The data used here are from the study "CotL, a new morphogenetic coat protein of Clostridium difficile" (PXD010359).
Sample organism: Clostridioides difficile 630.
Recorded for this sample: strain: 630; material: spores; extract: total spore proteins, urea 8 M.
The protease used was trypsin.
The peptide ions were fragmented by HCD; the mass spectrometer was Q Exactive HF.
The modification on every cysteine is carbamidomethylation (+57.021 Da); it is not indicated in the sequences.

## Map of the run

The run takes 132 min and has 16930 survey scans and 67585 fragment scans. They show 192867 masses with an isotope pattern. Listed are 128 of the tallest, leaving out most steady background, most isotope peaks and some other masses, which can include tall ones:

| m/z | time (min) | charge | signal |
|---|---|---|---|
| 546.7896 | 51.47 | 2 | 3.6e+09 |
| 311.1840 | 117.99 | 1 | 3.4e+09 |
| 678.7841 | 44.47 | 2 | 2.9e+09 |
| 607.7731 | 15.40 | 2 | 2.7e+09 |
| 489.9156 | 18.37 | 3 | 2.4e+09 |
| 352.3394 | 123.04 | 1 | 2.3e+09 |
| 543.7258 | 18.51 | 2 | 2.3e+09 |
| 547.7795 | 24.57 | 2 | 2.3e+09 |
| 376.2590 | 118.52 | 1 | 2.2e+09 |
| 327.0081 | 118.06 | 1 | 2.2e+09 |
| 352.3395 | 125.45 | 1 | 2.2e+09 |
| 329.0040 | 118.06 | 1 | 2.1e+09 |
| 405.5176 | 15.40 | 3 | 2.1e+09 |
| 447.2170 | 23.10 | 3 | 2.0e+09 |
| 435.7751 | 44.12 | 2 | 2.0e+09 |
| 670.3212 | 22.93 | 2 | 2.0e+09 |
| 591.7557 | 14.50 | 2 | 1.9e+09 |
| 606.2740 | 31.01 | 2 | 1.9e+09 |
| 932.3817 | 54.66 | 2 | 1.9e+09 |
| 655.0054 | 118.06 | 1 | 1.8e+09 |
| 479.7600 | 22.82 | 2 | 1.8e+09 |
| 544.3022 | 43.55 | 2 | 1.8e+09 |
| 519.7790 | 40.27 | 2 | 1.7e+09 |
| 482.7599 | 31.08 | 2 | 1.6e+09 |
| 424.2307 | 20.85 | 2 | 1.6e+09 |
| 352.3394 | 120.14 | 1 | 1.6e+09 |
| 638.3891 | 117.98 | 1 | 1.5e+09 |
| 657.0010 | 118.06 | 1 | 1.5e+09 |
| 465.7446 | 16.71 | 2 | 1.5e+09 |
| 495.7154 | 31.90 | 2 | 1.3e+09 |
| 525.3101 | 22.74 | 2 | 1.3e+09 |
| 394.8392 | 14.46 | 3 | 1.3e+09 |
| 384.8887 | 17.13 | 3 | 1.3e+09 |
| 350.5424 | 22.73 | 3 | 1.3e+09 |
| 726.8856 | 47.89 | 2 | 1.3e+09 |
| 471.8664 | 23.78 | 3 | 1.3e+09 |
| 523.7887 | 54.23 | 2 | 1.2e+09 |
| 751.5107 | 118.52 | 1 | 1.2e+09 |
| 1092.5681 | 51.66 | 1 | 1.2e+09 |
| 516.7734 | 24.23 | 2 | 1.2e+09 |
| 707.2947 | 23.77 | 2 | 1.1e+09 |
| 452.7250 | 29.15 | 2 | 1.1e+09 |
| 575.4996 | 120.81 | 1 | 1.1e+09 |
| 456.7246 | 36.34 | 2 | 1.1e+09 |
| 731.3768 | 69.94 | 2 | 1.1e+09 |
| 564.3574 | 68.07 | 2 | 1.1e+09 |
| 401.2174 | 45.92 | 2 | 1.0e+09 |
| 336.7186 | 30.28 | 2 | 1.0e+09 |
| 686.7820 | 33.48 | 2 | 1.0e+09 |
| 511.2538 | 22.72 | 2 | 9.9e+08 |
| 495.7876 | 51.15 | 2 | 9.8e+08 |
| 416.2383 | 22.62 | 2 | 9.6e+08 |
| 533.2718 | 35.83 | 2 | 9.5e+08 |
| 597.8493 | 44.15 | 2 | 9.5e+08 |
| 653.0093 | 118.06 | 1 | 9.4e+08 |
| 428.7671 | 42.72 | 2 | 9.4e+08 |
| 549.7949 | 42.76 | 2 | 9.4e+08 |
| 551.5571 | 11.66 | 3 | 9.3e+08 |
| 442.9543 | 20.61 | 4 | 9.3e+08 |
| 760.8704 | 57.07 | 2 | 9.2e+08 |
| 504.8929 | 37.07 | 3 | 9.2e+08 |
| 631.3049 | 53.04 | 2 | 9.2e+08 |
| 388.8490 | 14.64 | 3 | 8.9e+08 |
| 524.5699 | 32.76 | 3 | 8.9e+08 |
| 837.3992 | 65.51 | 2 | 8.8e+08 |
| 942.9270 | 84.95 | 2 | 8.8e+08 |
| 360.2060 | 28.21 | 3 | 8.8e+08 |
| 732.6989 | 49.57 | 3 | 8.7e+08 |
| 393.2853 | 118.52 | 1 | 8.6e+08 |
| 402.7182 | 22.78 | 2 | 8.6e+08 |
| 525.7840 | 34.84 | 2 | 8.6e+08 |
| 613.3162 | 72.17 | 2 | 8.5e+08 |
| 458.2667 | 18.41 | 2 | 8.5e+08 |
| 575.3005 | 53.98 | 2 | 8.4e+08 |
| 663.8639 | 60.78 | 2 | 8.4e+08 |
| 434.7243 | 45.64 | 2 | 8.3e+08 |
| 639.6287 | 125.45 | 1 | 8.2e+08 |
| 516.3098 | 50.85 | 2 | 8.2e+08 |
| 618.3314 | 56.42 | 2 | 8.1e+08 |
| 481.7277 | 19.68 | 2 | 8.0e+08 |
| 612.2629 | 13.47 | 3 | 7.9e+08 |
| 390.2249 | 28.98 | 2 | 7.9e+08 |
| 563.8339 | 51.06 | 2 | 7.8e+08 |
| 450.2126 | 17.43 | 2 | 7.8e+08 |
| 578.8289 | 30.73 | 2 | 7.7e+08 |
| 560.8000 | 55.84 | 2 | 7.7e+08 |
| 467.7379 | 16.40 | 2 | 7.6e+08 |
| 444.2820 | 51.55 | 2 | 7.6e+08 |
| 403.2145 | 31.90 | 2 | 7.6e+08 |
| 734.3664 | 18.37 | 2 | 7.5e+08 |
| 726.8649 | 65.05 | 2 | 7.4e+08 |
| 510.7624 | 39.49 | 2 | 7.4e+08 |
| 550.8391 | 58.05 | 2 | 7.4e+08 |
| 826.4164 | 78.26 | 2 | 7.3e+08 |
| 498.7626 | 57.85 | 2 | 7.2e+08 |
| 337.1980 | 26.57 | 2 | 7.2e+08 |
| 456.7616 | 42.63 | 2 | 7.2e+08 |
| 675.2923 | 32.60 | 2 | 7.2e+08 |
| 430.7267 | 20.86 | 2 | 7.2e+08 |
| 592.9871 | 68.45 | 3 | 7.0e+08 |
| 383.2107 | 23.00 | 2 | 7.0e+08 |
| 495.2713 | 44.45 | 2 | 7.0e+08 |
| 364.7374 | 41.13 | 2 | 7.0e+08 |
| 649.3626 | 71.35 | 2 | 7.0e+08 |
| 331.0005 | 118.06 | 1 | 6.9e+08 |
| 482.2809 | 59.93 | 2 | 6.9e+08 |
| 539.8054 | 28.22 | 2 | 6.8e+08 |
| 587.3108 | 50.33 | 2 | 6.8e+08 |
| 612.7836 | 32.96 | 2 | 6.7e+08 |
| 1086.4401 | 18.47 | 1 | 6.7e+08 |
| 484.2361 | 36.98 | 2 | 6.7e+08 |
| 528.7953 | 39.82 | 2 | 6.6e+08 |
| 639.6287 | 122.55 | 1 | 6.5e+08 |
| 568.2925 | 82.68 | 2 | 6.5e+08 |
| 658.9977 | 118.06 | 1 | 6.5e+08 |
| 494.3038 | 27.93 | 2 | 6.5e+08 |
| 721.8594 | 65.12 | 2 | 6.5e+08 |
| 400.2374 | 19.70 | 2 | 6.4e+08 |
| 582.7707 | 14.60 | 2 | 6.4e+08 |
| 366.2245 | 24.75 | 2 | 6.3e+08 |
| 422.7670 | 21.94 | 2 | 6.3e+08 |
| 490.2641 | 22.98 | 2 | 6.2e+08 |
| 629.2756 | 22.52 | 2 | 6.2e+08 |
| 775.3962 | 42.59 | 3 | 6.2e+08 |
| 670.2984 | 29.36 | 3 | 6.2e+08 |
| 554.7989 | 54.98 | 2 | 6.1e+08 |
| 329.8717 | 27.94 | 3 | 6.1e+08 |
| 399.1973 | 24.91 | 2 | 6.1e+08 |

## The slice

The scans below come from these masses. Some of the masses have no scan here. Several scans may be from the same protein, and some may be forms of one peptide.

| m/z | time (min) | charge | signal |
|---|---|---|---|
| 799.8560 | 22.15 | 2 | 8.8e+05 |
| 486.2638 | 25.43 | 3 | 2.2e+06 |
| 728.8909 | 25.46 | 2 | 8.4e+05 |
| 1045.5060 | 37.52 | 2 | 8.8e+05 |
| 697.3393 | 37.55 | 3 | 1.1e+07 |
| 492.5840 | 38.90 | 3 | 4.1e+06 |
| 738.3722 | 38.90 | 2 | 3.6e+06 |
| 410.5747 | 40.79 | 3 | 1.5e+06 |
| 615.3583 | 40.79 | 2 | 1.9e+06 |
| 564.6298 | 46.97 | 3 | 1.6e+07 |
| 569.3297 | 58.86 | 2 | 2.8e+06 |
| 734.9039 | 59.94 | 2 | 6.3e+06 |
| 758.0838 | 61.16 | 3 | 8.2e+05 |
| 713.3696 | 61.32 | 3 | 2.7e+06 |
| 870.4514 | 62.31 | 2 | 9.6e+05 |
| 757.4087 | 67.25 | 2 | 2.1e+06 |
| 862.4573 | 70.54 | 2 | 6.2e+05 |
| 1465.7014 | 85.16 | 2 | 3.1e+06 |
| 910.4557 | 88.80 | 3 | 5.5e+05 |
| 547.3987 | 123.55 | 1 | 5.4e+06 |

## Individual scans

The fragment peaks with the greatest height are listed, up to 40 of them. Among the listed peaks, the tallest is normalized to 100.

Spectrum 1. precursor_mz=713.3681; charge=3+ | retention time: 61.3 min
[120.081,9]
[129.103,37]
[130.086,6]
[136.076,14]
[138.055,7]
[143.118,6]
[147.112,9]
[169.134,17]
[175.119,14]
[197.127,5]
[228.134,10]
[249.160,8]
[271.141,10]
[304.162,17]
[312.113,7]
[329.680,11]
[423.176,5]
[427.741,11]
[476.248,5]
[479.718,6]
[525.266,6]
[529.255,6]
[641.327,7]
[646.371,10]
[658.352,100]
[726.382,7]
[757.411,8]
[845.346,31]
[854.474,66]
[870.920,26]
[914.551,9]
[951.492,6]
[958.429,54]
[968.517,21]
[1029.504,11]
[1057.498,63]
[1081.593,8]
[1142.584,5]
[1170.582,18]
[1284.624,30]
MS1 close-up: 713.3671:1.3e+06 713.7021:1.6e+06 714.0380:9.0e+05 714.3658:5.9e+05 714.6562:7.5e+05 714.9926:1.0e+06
Interpreted peaks: 175.119 y1 +R | 304.162 y2 +E | 658.352 y5 +PKE | 329.680 y5++ | 854.474 y7 +PV | 427.741 y7++ | 968.517 y8 +N | 1081.593 y9 +L | 845.346 b6 | 423.176 b6++ | 958.429 b7 +L | 479.718 b7++ | 1057.498 b8 +V | 529.255 b8++ | 1170.582 b9 +L | 1284.624 b10 +N | 641.327 y5-NH3 | 951.492 y8-NH3 | 476.248 y8-NH3++ | 1029.504 a8 | 1142.584 a9 | 169.134 internal PV-CO | 197.127 internal PV | 228.134 internal LN
Best hit: [Acetyl]-MQEREELVLNPVPKEER [0.99]
Protein: Cytosine permease (CD630_27380, Q183H3)

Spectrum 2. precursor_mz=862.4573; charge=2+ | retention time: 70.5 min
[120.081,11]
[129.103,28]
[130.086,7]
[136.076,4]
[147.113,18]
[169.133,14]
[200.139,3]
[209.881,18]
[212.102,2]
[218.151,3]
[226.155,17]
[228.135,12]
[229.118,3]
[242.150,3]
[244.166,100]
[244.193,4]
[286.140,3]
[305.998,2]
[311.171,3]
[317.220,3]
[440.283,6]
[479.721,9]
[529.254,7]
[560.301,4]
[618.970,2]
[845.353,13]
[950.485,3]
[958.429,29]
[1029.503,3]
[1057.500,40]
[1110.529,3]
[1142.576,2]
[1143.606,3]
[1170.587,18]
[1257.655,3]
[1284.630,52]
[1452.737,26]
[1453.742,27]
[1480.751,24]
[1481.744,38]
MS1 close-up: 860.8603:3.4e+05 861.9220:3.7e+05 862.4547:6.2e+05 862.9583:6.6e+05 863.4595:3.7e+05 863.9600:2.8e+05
Compared with scan 1, this peptide measures about 414.18 Da lighter. Recurring here: scan 1's b6, b7, b7++, b8, b8++, b9 and b10. Shifted by that mass: scan 1's y5 to 244.166 (y2 here), y7 to 440.283 (y4 here).
Interpreted peaks: 147.113 y1 +K | 244.166 y2 +P | 440.283 y4 +PV | 845.353 b6 | 958.429 b7 +L | 479.721 b7++ | 1057.500 b8 +V | 529.254 b8++ | 1170.587 b9 +L | 1284.630 b10 +N | 1480.751 b12 +PV | 129.103 y1-H2O | 130.086 y1-NH3 | 226.155 y2-H2O | 1029.503 a8 | 200.139 internal LN-CO | 212.102 internal NP | 228.135 internal LN | 311.171 internal NPV | 1481.744 b12 isotope
Best hit: [Acetyl]-MQEREELVLNPVPK [0.99]
Protein: Cytosine permease (CD630_27380, Q183H3)

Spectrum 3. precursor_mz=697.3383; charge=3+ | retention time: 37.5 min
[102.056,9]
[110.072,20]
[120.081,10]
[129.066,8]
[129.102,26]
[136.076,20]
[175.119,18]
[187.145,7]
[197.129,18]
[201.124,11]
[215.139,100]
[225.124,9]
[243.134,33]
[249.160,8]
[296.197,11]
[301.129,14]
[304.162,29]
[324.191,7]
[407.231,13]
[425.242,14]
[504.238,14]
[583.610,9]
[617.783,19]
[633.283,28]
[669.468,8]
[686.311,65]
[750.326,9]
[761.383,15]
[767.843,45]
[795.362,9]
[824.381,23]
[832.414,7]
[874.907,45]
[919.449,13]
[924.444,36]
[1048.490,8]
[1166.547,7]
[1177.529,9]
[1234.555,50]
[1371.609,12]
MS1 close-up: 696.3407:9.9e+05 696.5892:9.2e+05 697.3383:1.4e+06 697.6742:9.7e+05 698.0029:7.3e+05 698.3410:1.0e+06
Interpreted peaks: 175.119 y1 +R | 304.162 y2 +E | 504.238 y4 +AE | 633.283 y5 +E | 761.383 y6 +K | 832.414 y7 +A | 919.449 y8 +S | 1048.490 y9 +E | 1177.529 y10 +E | 1234.555 y11 +G | 617.783 y11++ | 1371.609 y12 +H | 686.311 y12++ | 767.843 y13++ +Y | 824.381 y14++ +L | 874.907 y15++ +T | 583.610 y15+++ | 924.444 y16++ +V | 243.134 b2 +EI | 225.124 b2-H2O | 324.191 b3-H2O | 425.242 b4-H2O | 102.056 a1 | 215.139 a2 | 201.124 internal VT | 301.129 internal YH | 110.072 H immonium | 136.076 Y immonium
Best hit: EIVTLYHGEESAKEAEER [0.99]
Protein: Tyrosine--tRNA ligase (tyrS, Q18C40)

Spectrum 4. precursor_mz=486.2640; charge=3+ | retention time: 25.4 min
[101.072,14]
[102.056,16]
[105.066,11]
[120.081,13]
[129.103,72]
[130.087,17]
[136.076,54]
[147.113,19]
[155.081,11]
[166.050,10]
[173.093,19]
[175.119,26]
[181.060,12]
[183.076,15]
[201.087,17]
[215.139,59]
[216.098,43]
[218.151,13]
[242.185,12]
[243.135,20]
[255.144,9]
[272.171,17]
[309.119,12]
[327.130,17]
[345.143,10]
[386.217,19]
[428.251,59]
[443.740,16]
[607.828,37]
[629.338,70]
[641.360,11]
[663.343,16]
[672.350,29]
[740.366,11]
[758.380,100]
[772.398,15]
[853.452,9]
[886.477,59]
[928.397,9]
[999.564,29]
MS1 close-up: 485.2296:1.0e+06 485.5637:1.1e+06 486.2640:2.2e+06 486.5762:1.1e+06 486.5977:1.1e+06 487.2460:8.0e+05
Interpreted peaks: 175.119 y1 +R | 272.171 y2 +P | 386.217 y3 +N | 629.338 y6 +GSV | 758.380 y7 +E | 886.477 y8 +K | 443.740 y8++ | 999.564 y9 +L | 607.828 y11++ +SQ | 672.350 y12++ +E | 243.135 b2 +IE | 255.144 y2-NH3 | 740.366 y7-H2O | 663.343 y12-H2O++ | 215.139 a2 | 216.098 internal SQ | 242.185 internal LK | 327.130 internal ESQ-H2O | 345.143 internal ESQ | 428.251 internal LKEG | 101.072 Q immonium | 102.056 E immonium
Best hit: IESQLKEGSVNPR [0.99]
Protein: Tyrosine--tRNA ligase (tyrS, Q18C40)

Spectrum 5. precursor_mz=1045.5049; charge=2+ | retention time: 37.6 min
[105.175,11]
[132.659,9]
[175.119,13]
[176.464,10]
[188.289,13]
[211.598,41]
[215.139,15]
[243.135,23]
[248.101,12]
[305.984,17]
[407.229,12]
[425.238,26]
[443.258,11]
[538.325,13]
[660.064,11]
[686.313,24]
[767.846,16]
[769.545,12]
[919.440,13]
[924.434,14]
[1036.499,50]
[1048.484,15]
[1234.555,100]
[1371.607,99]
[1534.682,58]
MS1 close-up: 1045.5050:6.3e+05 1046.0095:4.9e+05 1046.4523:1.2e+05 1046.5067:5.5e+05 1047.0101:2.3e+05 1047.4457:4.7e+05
Same neutral mass as scan 3, at another charge and at about the same time. Recurring here: scan 3's y1, y8, y9, y11, y12, y12++, y13++ and y16++.
Interpreted peaks: 175.119 y1 +R | 919.440 y8 | 1048.484 y9 +E | 1234.555 y11 +GE | 1371.607 y12 +H | 686.313 y12++ | 1534.682 y13 +Y | 767.846 y13++ | 924.434 y16++ +VTL | 243.135 b2 +EI | 443.258 b4 +VT | 425.238 b4-H2O | 538.325 b5-H2O | 215.139 a2 | 1036.499 precursor-H2O++
Best hit: EIVTLYHGEESAKEAEER [0.90]
Protein: Tyrosine--tRNA ligase (tyrS, Q18C40)

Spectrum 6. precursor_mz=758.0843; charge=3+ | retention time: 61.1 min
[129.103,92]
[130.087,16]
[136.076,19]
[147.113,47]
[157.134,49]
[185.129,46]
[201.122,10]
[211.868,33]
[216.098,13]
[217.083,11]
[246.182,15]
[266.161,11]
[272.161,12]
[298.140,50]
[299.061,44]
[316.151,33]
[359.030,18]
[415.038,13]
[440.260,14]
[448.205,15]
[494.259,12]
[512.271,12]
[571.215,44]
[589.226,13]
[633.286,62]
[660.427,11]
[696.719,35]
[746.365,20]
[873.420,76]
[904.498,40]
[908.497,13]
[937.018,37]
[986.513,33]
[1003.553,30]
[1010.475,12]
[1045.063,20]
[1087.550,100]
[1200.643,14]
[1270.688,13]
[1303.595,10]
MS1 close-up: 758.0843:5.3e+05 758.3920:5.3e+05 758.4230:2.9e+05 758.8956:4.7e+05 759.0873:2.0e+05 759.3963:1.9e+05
Interpreted peaks: 147.113 y1 +K | 246.182 y2 +V | 660.427 y6 | 904.498 y8 +ED | 1003.553 y9 +V | 908.497 y17++ | 937.018 y18++ +G | 185.129 b2 +LA | 272.161 b3 +S | 129.103 y1-H2O | 130.087 y1-NH3 | 157.134 a2 | 298.140 internal DLS-H2O | 316.151 internal DLS
Best hit: LASQGGVKVN[Deamidated]GEKVEDLSTIVK [0.75]
Protein: Tyrosine--tRNA ligase (tyrS, Q18C40), if the peptide is right

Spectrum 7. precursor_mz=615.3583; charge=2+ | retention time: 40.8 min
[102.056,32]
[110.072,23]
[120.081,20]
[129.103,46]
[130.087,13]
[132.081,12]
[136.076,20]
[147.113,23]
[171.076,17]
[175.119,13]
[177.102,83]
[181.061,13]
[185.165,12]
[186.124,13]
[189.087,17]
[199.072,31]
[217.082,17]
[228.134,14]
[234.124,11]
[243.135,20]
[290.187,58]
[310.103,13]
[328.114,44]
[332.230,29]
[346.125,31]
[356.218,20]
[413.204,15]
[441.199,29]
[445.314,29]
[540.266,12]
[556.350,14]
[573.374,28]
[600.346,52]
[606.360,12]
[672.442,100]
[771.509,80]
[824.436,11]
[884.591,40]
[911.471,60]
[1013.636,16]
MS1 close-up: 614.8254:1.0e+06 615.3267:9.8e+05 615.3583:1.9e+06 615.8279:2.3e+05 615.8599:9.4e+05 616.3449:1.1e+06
Interpreted peaks: 147.113 y1 +K | 332.230 y3 +GK | 445.314 y4 +I | 573.374 y5 +Q | 672.442 y6 +V | 771.509 y7 +V | 884.591 y8 +L | 1013.636 y9 +E | 217.082 b2 +ES | 346.125 b3 +E | 129.103 y1-H2O | 130.087 y1-NH3 | 556.350 y5-NH3 | 199.072 b2-H2O | 328.114 b3-H2O | 441.199 b4-H2O | 540.266 b5-H2O | 102.056 a1 | 189.087 a2 | 606.360 precursor-H2O++ | 186.124 internal GK | 228.134 internal VQ | 243.135 internal EL
Best hit: ESELVVQIGKK [0.99]
Protein: Tyrosine--tRNA ligase (tyrS, Q18C40)

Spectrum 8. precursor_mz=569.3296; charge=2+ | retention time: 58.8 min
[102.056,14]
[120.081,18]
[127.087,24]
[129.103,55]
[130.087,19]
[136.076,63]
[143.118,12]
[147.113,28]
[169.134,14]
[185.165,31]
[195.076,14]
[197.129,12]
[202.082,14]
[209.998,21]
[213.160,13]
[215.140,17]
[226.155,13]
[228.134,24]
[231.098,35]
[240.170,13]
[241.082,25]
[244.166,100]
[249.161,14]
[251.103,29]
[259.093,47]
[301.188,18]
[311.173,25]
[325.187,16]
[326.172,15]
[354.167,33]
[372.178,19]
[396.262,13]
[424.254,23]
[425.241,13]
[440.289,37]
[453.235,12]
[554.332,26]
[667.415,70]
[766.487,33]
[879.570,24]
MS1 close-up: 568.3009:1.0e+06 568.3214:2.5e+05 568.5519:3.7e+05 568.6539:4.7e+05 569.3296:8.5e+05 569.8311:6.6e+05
Compared with scan 2, this peptide measures about 586.26 Da lighter. Shared peaks include scan 2's y1, y2 and y4. Moved by the same mass: that scan's b6 to 259.093 (b2 here), b7 to 372.178 (b3 here).
Interpreted peaks: 147.113 y1 +K | 244.166 y2 +P | 440.289 y4 +PV | 554.332 y5 +N | 667.415 y6 +L | 766.487 y7 +V | 879.570 y8 +L | 259.093 b2 +EE | 372.178 b3 +L | 129.103 y1-H2O | 130.087 y1-NH3 | 226.155 y2-H2O | 241.082 b2-H2O | 354.167 b3-H2O | 453.235 b4-H2O | 102.056 a1 | 231.098 a2 | 169.134 internal PV-CO | 185.165 internal LV-CO | 197.129 internal PV | 213.160 internal LV | 228.134 internal LN | 311.173 internal NPV | 325.187 internal LNP | 424.254 internal VLNP
Best hit: EELVLNPVPK [0.99]
Protein: Cytosine permease (CD630_27380, Q183H3)

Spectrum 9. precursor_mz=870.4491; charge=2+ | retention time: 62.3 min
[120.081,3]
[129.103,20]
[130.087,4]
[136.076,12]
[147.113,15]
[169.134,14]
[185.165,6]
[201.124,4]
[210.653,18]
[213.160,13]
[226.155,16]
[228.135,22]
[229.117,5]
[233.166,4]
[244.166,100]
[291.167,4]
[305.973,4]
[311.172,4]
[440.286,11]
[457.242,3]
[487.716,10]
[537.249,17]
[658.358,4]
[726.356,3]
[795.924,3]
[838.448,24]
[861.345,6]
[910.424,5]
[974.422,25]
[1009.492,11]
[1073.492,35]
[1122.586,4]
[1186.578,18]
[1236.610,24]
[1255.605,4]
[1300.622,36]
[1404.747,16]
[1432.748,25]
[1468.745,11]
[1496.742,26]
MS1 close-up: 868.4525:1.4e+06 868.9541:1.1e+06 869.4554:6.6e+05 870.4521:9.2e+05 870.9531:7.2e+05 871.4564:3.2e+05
Against scan 2, this peptide measures about 15.98 Da heavier. The peaks in common include scan 2's y1, y2 and y4. Moved by the same mass, divided by the ion's charge: scan 2's b6 to 861.345, b7 to 974.422, b7++ to 487.716, b8 to 1073.492, b8++ to 537.249.
Interpreted peaks: 147.113 y1 +K | 244.166 y2 +P | 440.286 y4 +PV | 861.345 b6 | 974.422 b7 +L | 487.716 b7++ | 1073.492 b8 +V | 537.249 b8++ | 1186.578 b9 +L | 1300.622 b10 +N | 1496.742 b12 +PV | 129.103 y1-H2O | 130.087 y1-NH3 | 226.155 y2-H2O | 910.424 b7-CH4SO | 1009.492 b8-CH4SO | 1122.586 b9-CH4SO | 1432.748 b12-CH4SO | 1468.745 a12 | 185.165 internal LV-CO | 213.160 internal LV | 228.135 internal LN | 311.172 internal NPV
Best hit: [Acetyl]-M[Oxidation]QEREELVLNPVPK [0.99]
Protein: Cytosine permease (CD630_27380, Q183H3)

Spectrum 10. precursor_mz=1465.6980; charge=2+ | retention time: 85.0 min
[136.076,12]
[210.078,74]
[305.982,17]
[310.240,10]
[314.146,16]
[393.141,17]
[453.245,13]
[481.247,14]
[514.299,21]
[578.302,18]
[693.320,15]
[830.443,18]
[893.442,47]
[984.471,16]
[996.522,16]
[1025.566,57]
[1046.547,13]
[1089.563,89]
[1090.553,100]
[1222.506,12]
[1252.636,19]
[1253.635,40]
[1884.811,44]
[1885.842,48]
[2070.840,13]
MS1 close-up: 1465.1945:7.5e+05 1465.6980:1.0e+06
Interpreted peaks: no ion series assigned
Best hit: no confident match

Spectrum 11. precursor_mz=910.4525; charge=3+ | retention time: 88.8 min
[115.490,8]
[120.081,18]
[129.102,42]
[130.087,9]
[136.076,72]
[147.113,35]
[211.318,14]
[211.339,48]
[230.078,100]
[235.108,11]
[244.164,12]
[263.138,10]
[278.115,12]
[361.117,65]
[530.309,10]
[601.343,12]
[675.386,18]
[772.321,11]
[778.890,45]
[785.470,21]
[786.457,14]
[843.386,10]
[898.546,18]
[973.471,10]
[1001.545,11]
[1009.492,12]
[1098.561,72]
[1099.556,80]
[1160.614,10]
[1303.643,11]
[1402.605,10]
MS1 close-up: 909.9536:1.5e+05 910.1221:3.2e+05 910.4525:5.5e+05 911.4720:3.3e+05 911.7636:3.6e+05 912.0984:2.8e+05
Interpreted peaks: no ion series assigned
Best hit: not identified

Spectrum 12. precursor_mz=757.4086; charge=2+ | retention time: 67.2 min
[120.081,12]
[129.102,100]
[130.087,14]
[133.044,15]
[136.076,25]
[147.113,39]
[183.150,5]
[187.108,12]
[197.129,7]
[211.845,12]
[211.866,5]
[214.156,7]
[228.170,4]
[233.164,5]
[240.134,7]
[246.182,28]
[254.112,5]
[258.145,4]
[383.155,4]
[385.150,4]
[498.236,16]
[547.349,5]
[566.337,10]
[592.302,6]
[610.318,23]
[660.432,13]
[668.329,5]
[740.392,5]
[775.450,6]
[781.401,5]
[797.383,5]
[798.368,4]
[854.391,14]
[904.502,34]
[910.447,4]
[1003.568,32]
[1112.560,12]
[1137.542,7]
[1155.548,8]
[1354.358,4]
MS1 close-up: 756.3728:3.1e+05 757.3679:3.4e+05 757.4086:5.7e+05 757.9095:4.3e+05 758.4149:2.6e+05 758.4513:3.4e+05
Interpreted peaks: 147.113 y1 +K | 246.182 y2 +V | 547.349 y5 +STI | 660.432 y6 +L | 775.450 y7 +D | 904.502 y8 +E | 1003.568 y9 +V | 566.337 y10++ +K | 254.112 b3 +VN[Ammonia-loss]G | 383.155 b4 +E | 610.318 b6 +KV | 854.391 b8 +ED | 1155.548 b11 +LST | 129.102 y1-H2O | 130.087 y1-NH3 | 228.170 y2-H2O | 592.302 b6-H2O | 1137.542 b11-H2O | 240.134 internal EK-H2O | 258.145 internal EK
Best hit: VN[Ammonia-loss]GEKVEDLSTIVK [0.70]
Protein: Tyrosine--tRNA ligase (tyrS, Q18C40), if the peptide is right

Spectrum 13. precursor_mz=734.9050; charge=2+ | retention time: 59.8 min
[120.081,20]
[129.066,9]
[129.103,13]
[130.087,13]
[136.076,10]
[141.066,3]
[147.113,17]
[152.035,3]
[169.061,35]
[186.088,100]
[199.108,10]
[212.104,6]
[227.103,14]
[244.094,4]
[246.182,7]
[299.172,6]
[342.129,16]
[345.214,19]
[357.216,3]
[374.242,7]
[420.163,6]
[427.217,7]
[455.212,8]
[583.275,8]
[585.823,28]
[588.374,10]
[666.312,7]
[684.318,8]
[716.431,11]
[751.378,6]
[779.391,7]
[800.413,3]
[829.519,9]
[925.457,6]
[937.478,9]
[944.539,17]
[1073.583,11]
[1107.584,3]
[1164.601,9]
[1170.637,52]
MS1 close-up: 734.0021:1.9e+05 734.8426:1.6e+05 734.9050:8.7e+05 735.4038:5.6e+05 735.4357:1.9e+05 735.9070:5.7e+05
Interpreted peaks: 147.113 y1 +K | 246.182 y2 +V | 374.242 y3 +Q | 588.374 y5 +TI | 716.431 y6 +Q | 829.519 y7 +I | 944.539 y8 +D | 1073.583 y9 +E | 1170.637 y10 +P | 585.823 y10++ | 186.088 b2 +GQ | 299.172 b3 +I | 129.103 y1-H2O | 130.087 y1-NH3 | 357.216 y3-NH3 | 169.061 b2-NH3 | 199.108 internal PE-CO | 227.103 internal PE | 342.129 internal PED | 455.212 internal IPED | 583.275 internal PEDIQ | 684.318 internal PEDIQT
Best hit: GQIPEDIQTIQVK [0.99]
Protein: Tyrosine--tRNA ligase (tyrS, Q18C40)

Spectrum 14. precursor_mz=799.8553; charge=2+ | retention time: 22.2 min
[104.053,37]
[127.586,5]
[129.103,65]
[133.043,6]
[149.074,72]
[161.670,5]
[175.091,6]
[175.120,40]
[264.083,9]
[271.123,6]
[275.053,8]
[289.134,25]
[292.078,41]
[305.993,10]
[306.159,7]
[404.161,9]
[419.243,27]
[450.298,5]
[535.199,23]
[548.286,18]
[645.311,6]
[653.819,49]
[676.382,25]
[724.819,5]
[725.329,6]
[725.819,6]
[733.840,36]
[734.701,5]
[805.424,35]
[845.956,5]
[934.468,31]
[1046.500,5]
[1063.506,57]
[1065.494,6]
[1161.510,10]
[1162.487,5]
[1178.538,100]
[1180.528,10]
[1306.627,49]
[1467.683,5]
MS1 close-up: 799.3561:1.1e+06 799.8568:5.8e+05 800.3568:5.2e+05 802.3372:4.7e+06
Interpreted peaks: no ion series assigned
Best hit: no reliable match

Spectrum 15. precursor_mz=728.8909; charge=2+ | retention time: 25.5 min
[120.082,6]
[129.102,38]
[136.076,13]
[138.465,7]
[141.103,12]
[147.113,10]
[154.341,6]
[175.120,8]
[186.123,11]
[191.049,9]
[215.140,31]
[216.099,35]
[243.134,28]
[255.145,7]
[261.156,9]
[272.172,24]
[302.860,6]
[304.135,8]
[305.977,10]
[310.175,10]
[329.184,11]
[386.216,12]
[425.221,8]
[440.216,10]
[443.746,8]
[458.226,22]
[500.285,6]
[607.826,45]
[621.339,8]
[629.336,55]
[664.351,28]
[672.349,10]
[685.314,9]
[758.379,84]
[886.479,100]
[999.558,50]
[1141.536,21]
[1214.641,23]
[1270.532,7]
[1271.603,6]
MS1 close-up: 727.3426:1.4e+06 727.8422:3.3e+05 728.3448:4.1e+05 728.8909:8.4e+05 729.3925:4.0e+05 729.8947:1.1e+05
Same neutral mass as scan 4, at another charge and at about the same time. The peaks in common include that scan's y3, y6, y7, y8, y8++, y9, y11++ and y12++.
Interpreted peaks: 175.120 y1 +R | 272.172 y2 +P | 386.216 y3 +N | 629.336 y6 +GSV | 758.379 y7 +E | 886.479 y8 +K | 443.746 y8++ | 999.558 y9 +L | 500.285 y9++ | 1214.641 y11 +SQ | 607.826 y11++ | 672.349 y12++ +E | 243.134 b2 +IE | 458.226 b4 +SQ | 255.145 y2-NH3 | 440.216 b4-H2O | 215.140 a2 | 216.099 internal SQ | 329.184 internal SQL
Best hit: IESQLKEGSVNPR [0.99]
Protein: Tyrosine--tRNA ligase (tyrS, Q18C40)

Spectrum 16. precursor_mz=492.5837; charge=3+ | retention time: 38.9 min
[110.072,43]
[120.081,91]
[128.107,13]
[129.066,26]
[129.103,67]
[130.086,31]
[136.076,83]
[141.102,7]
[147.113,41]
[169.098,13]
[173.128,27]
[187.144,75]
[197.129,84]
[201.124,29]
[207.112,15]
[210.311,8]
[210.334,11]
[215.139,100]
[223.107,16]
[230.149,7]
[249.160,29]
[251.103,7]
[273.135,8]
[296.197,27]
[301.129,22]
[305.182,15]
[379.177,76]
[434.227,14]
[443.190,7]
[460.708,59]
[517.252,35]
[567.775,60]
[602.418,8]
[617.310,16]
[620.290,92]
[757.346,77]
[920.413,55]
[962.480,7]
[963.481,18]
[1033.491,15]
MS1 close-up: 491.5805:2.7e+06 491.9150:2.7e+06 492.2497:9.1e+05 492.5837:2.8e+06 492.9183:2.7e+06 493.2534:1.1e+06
Against scan 3, this peptide measures about 614.26 Da lighter. Moved by the same mass, divided by the ion's charge: scan 3's y8 to 305.182 (y3 here), y9 to 434.227 (y4 here), y11 to 620.290 (y6 here), y12 to 757.346 (y7 here), y12++ to 379.177 (y7++ here).
Interpreted peaks: 147.113 y1 +K | 305.182 y3 +SA | 434.227 y4 +E | 620.290 y6 +GE | 757.346 y7 +H | 379.177 y7++ | 920.413 y8 +Y | 460.708 y8++ | 1033.491 y9 +L | 517.252 y9++ | 567.775 y10++ +T | 617.310 y11++ +V | 129.103 y1-H2O | 130.086 y1-NH3 | 201.124 y2-NH3 | 273.135 y5-H2O++ | 215.139 a2 | 301.129 internal YH | 110.072 H immonium | 136.076 Y immonium
Best hit: EIVTLYHGEESAK [0.99]
Protein: Tyrosine--tRNA ligase (tyrS, Q18C40)

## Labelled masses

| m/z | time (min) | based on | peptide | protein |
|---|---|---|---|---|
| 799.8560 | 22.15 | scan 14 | not assigned | - |
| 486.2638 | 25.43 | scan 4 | IESQLKEGSVNPR | tyrS |
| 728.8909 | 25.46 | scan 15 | IESQLKEGSVNPR | tyrS |
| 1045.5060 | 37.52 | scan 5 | EIVTLYHGEESAKEAEER | tyrS |
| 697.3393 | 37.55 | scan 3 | EIVTLYHGEESAKEAEER | tyrS |
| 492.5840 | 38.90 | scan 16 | EIVTLYHGEESAK | tyrS |
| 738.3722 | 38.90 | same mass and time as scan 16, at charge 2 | EIVTLYHGEESAK | tyrS |
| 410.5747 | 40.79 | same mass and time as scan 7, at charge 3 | ESELVVQIGKK | tyrS |
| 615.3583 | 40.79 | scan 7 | ESELVVQIGKK | tyrS |
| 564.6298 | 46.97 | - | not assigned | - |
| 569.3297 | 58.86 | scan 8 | EELVLNPVPK | Cytosine permease (Q183H3) |
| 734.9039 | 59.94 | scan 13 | GQIPEDIQTIQVK | tyrS |
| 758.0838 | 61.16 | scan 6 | LASQGGVKVN[Deamidated]GEKVEDLSTIVK (uncertain) | tyrS, if the peptide is right |
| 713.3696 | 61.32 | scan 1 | [Acetyl]-MQEREELVLNPVPKEER | Cytosine permease (Q183H3) |
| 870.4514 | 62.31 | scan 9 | [Acetyl]-M[Oxidation]QEREELVLNPVPK | Cytosine permease (Q183H3) |
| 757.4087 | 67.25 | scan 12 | VN[Ammonia-loss]GEKVEDLSTIVK (uncertain) | tyrS, if the peptide is right |
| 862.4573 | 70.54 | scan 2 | [Acetyl]-MQEREELVLNPVPK | Cytosine permease (Q183H3) |
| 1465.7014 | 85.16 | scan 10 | not assigned | - |
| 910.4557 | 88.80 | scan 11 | not assigned | - |
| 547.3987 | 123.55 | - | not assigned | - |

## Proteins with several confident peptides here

- Scans 1, 2, 8 and 9: 3 peptides of Cytosine permease (CD630_27380, Q183H3). These scans cover residues 1-17 of its 410 residues.
- Scans 3, 4, 5, 7, 13, 15 and 16: 5 peptides of Tyrosine--tRNA ligase (tyrS, Q18C40). These scans cover residues 278-290, 299-316, 324-336 and 383-393 of its 402 residues. Scans 6 and 12 may belong here too.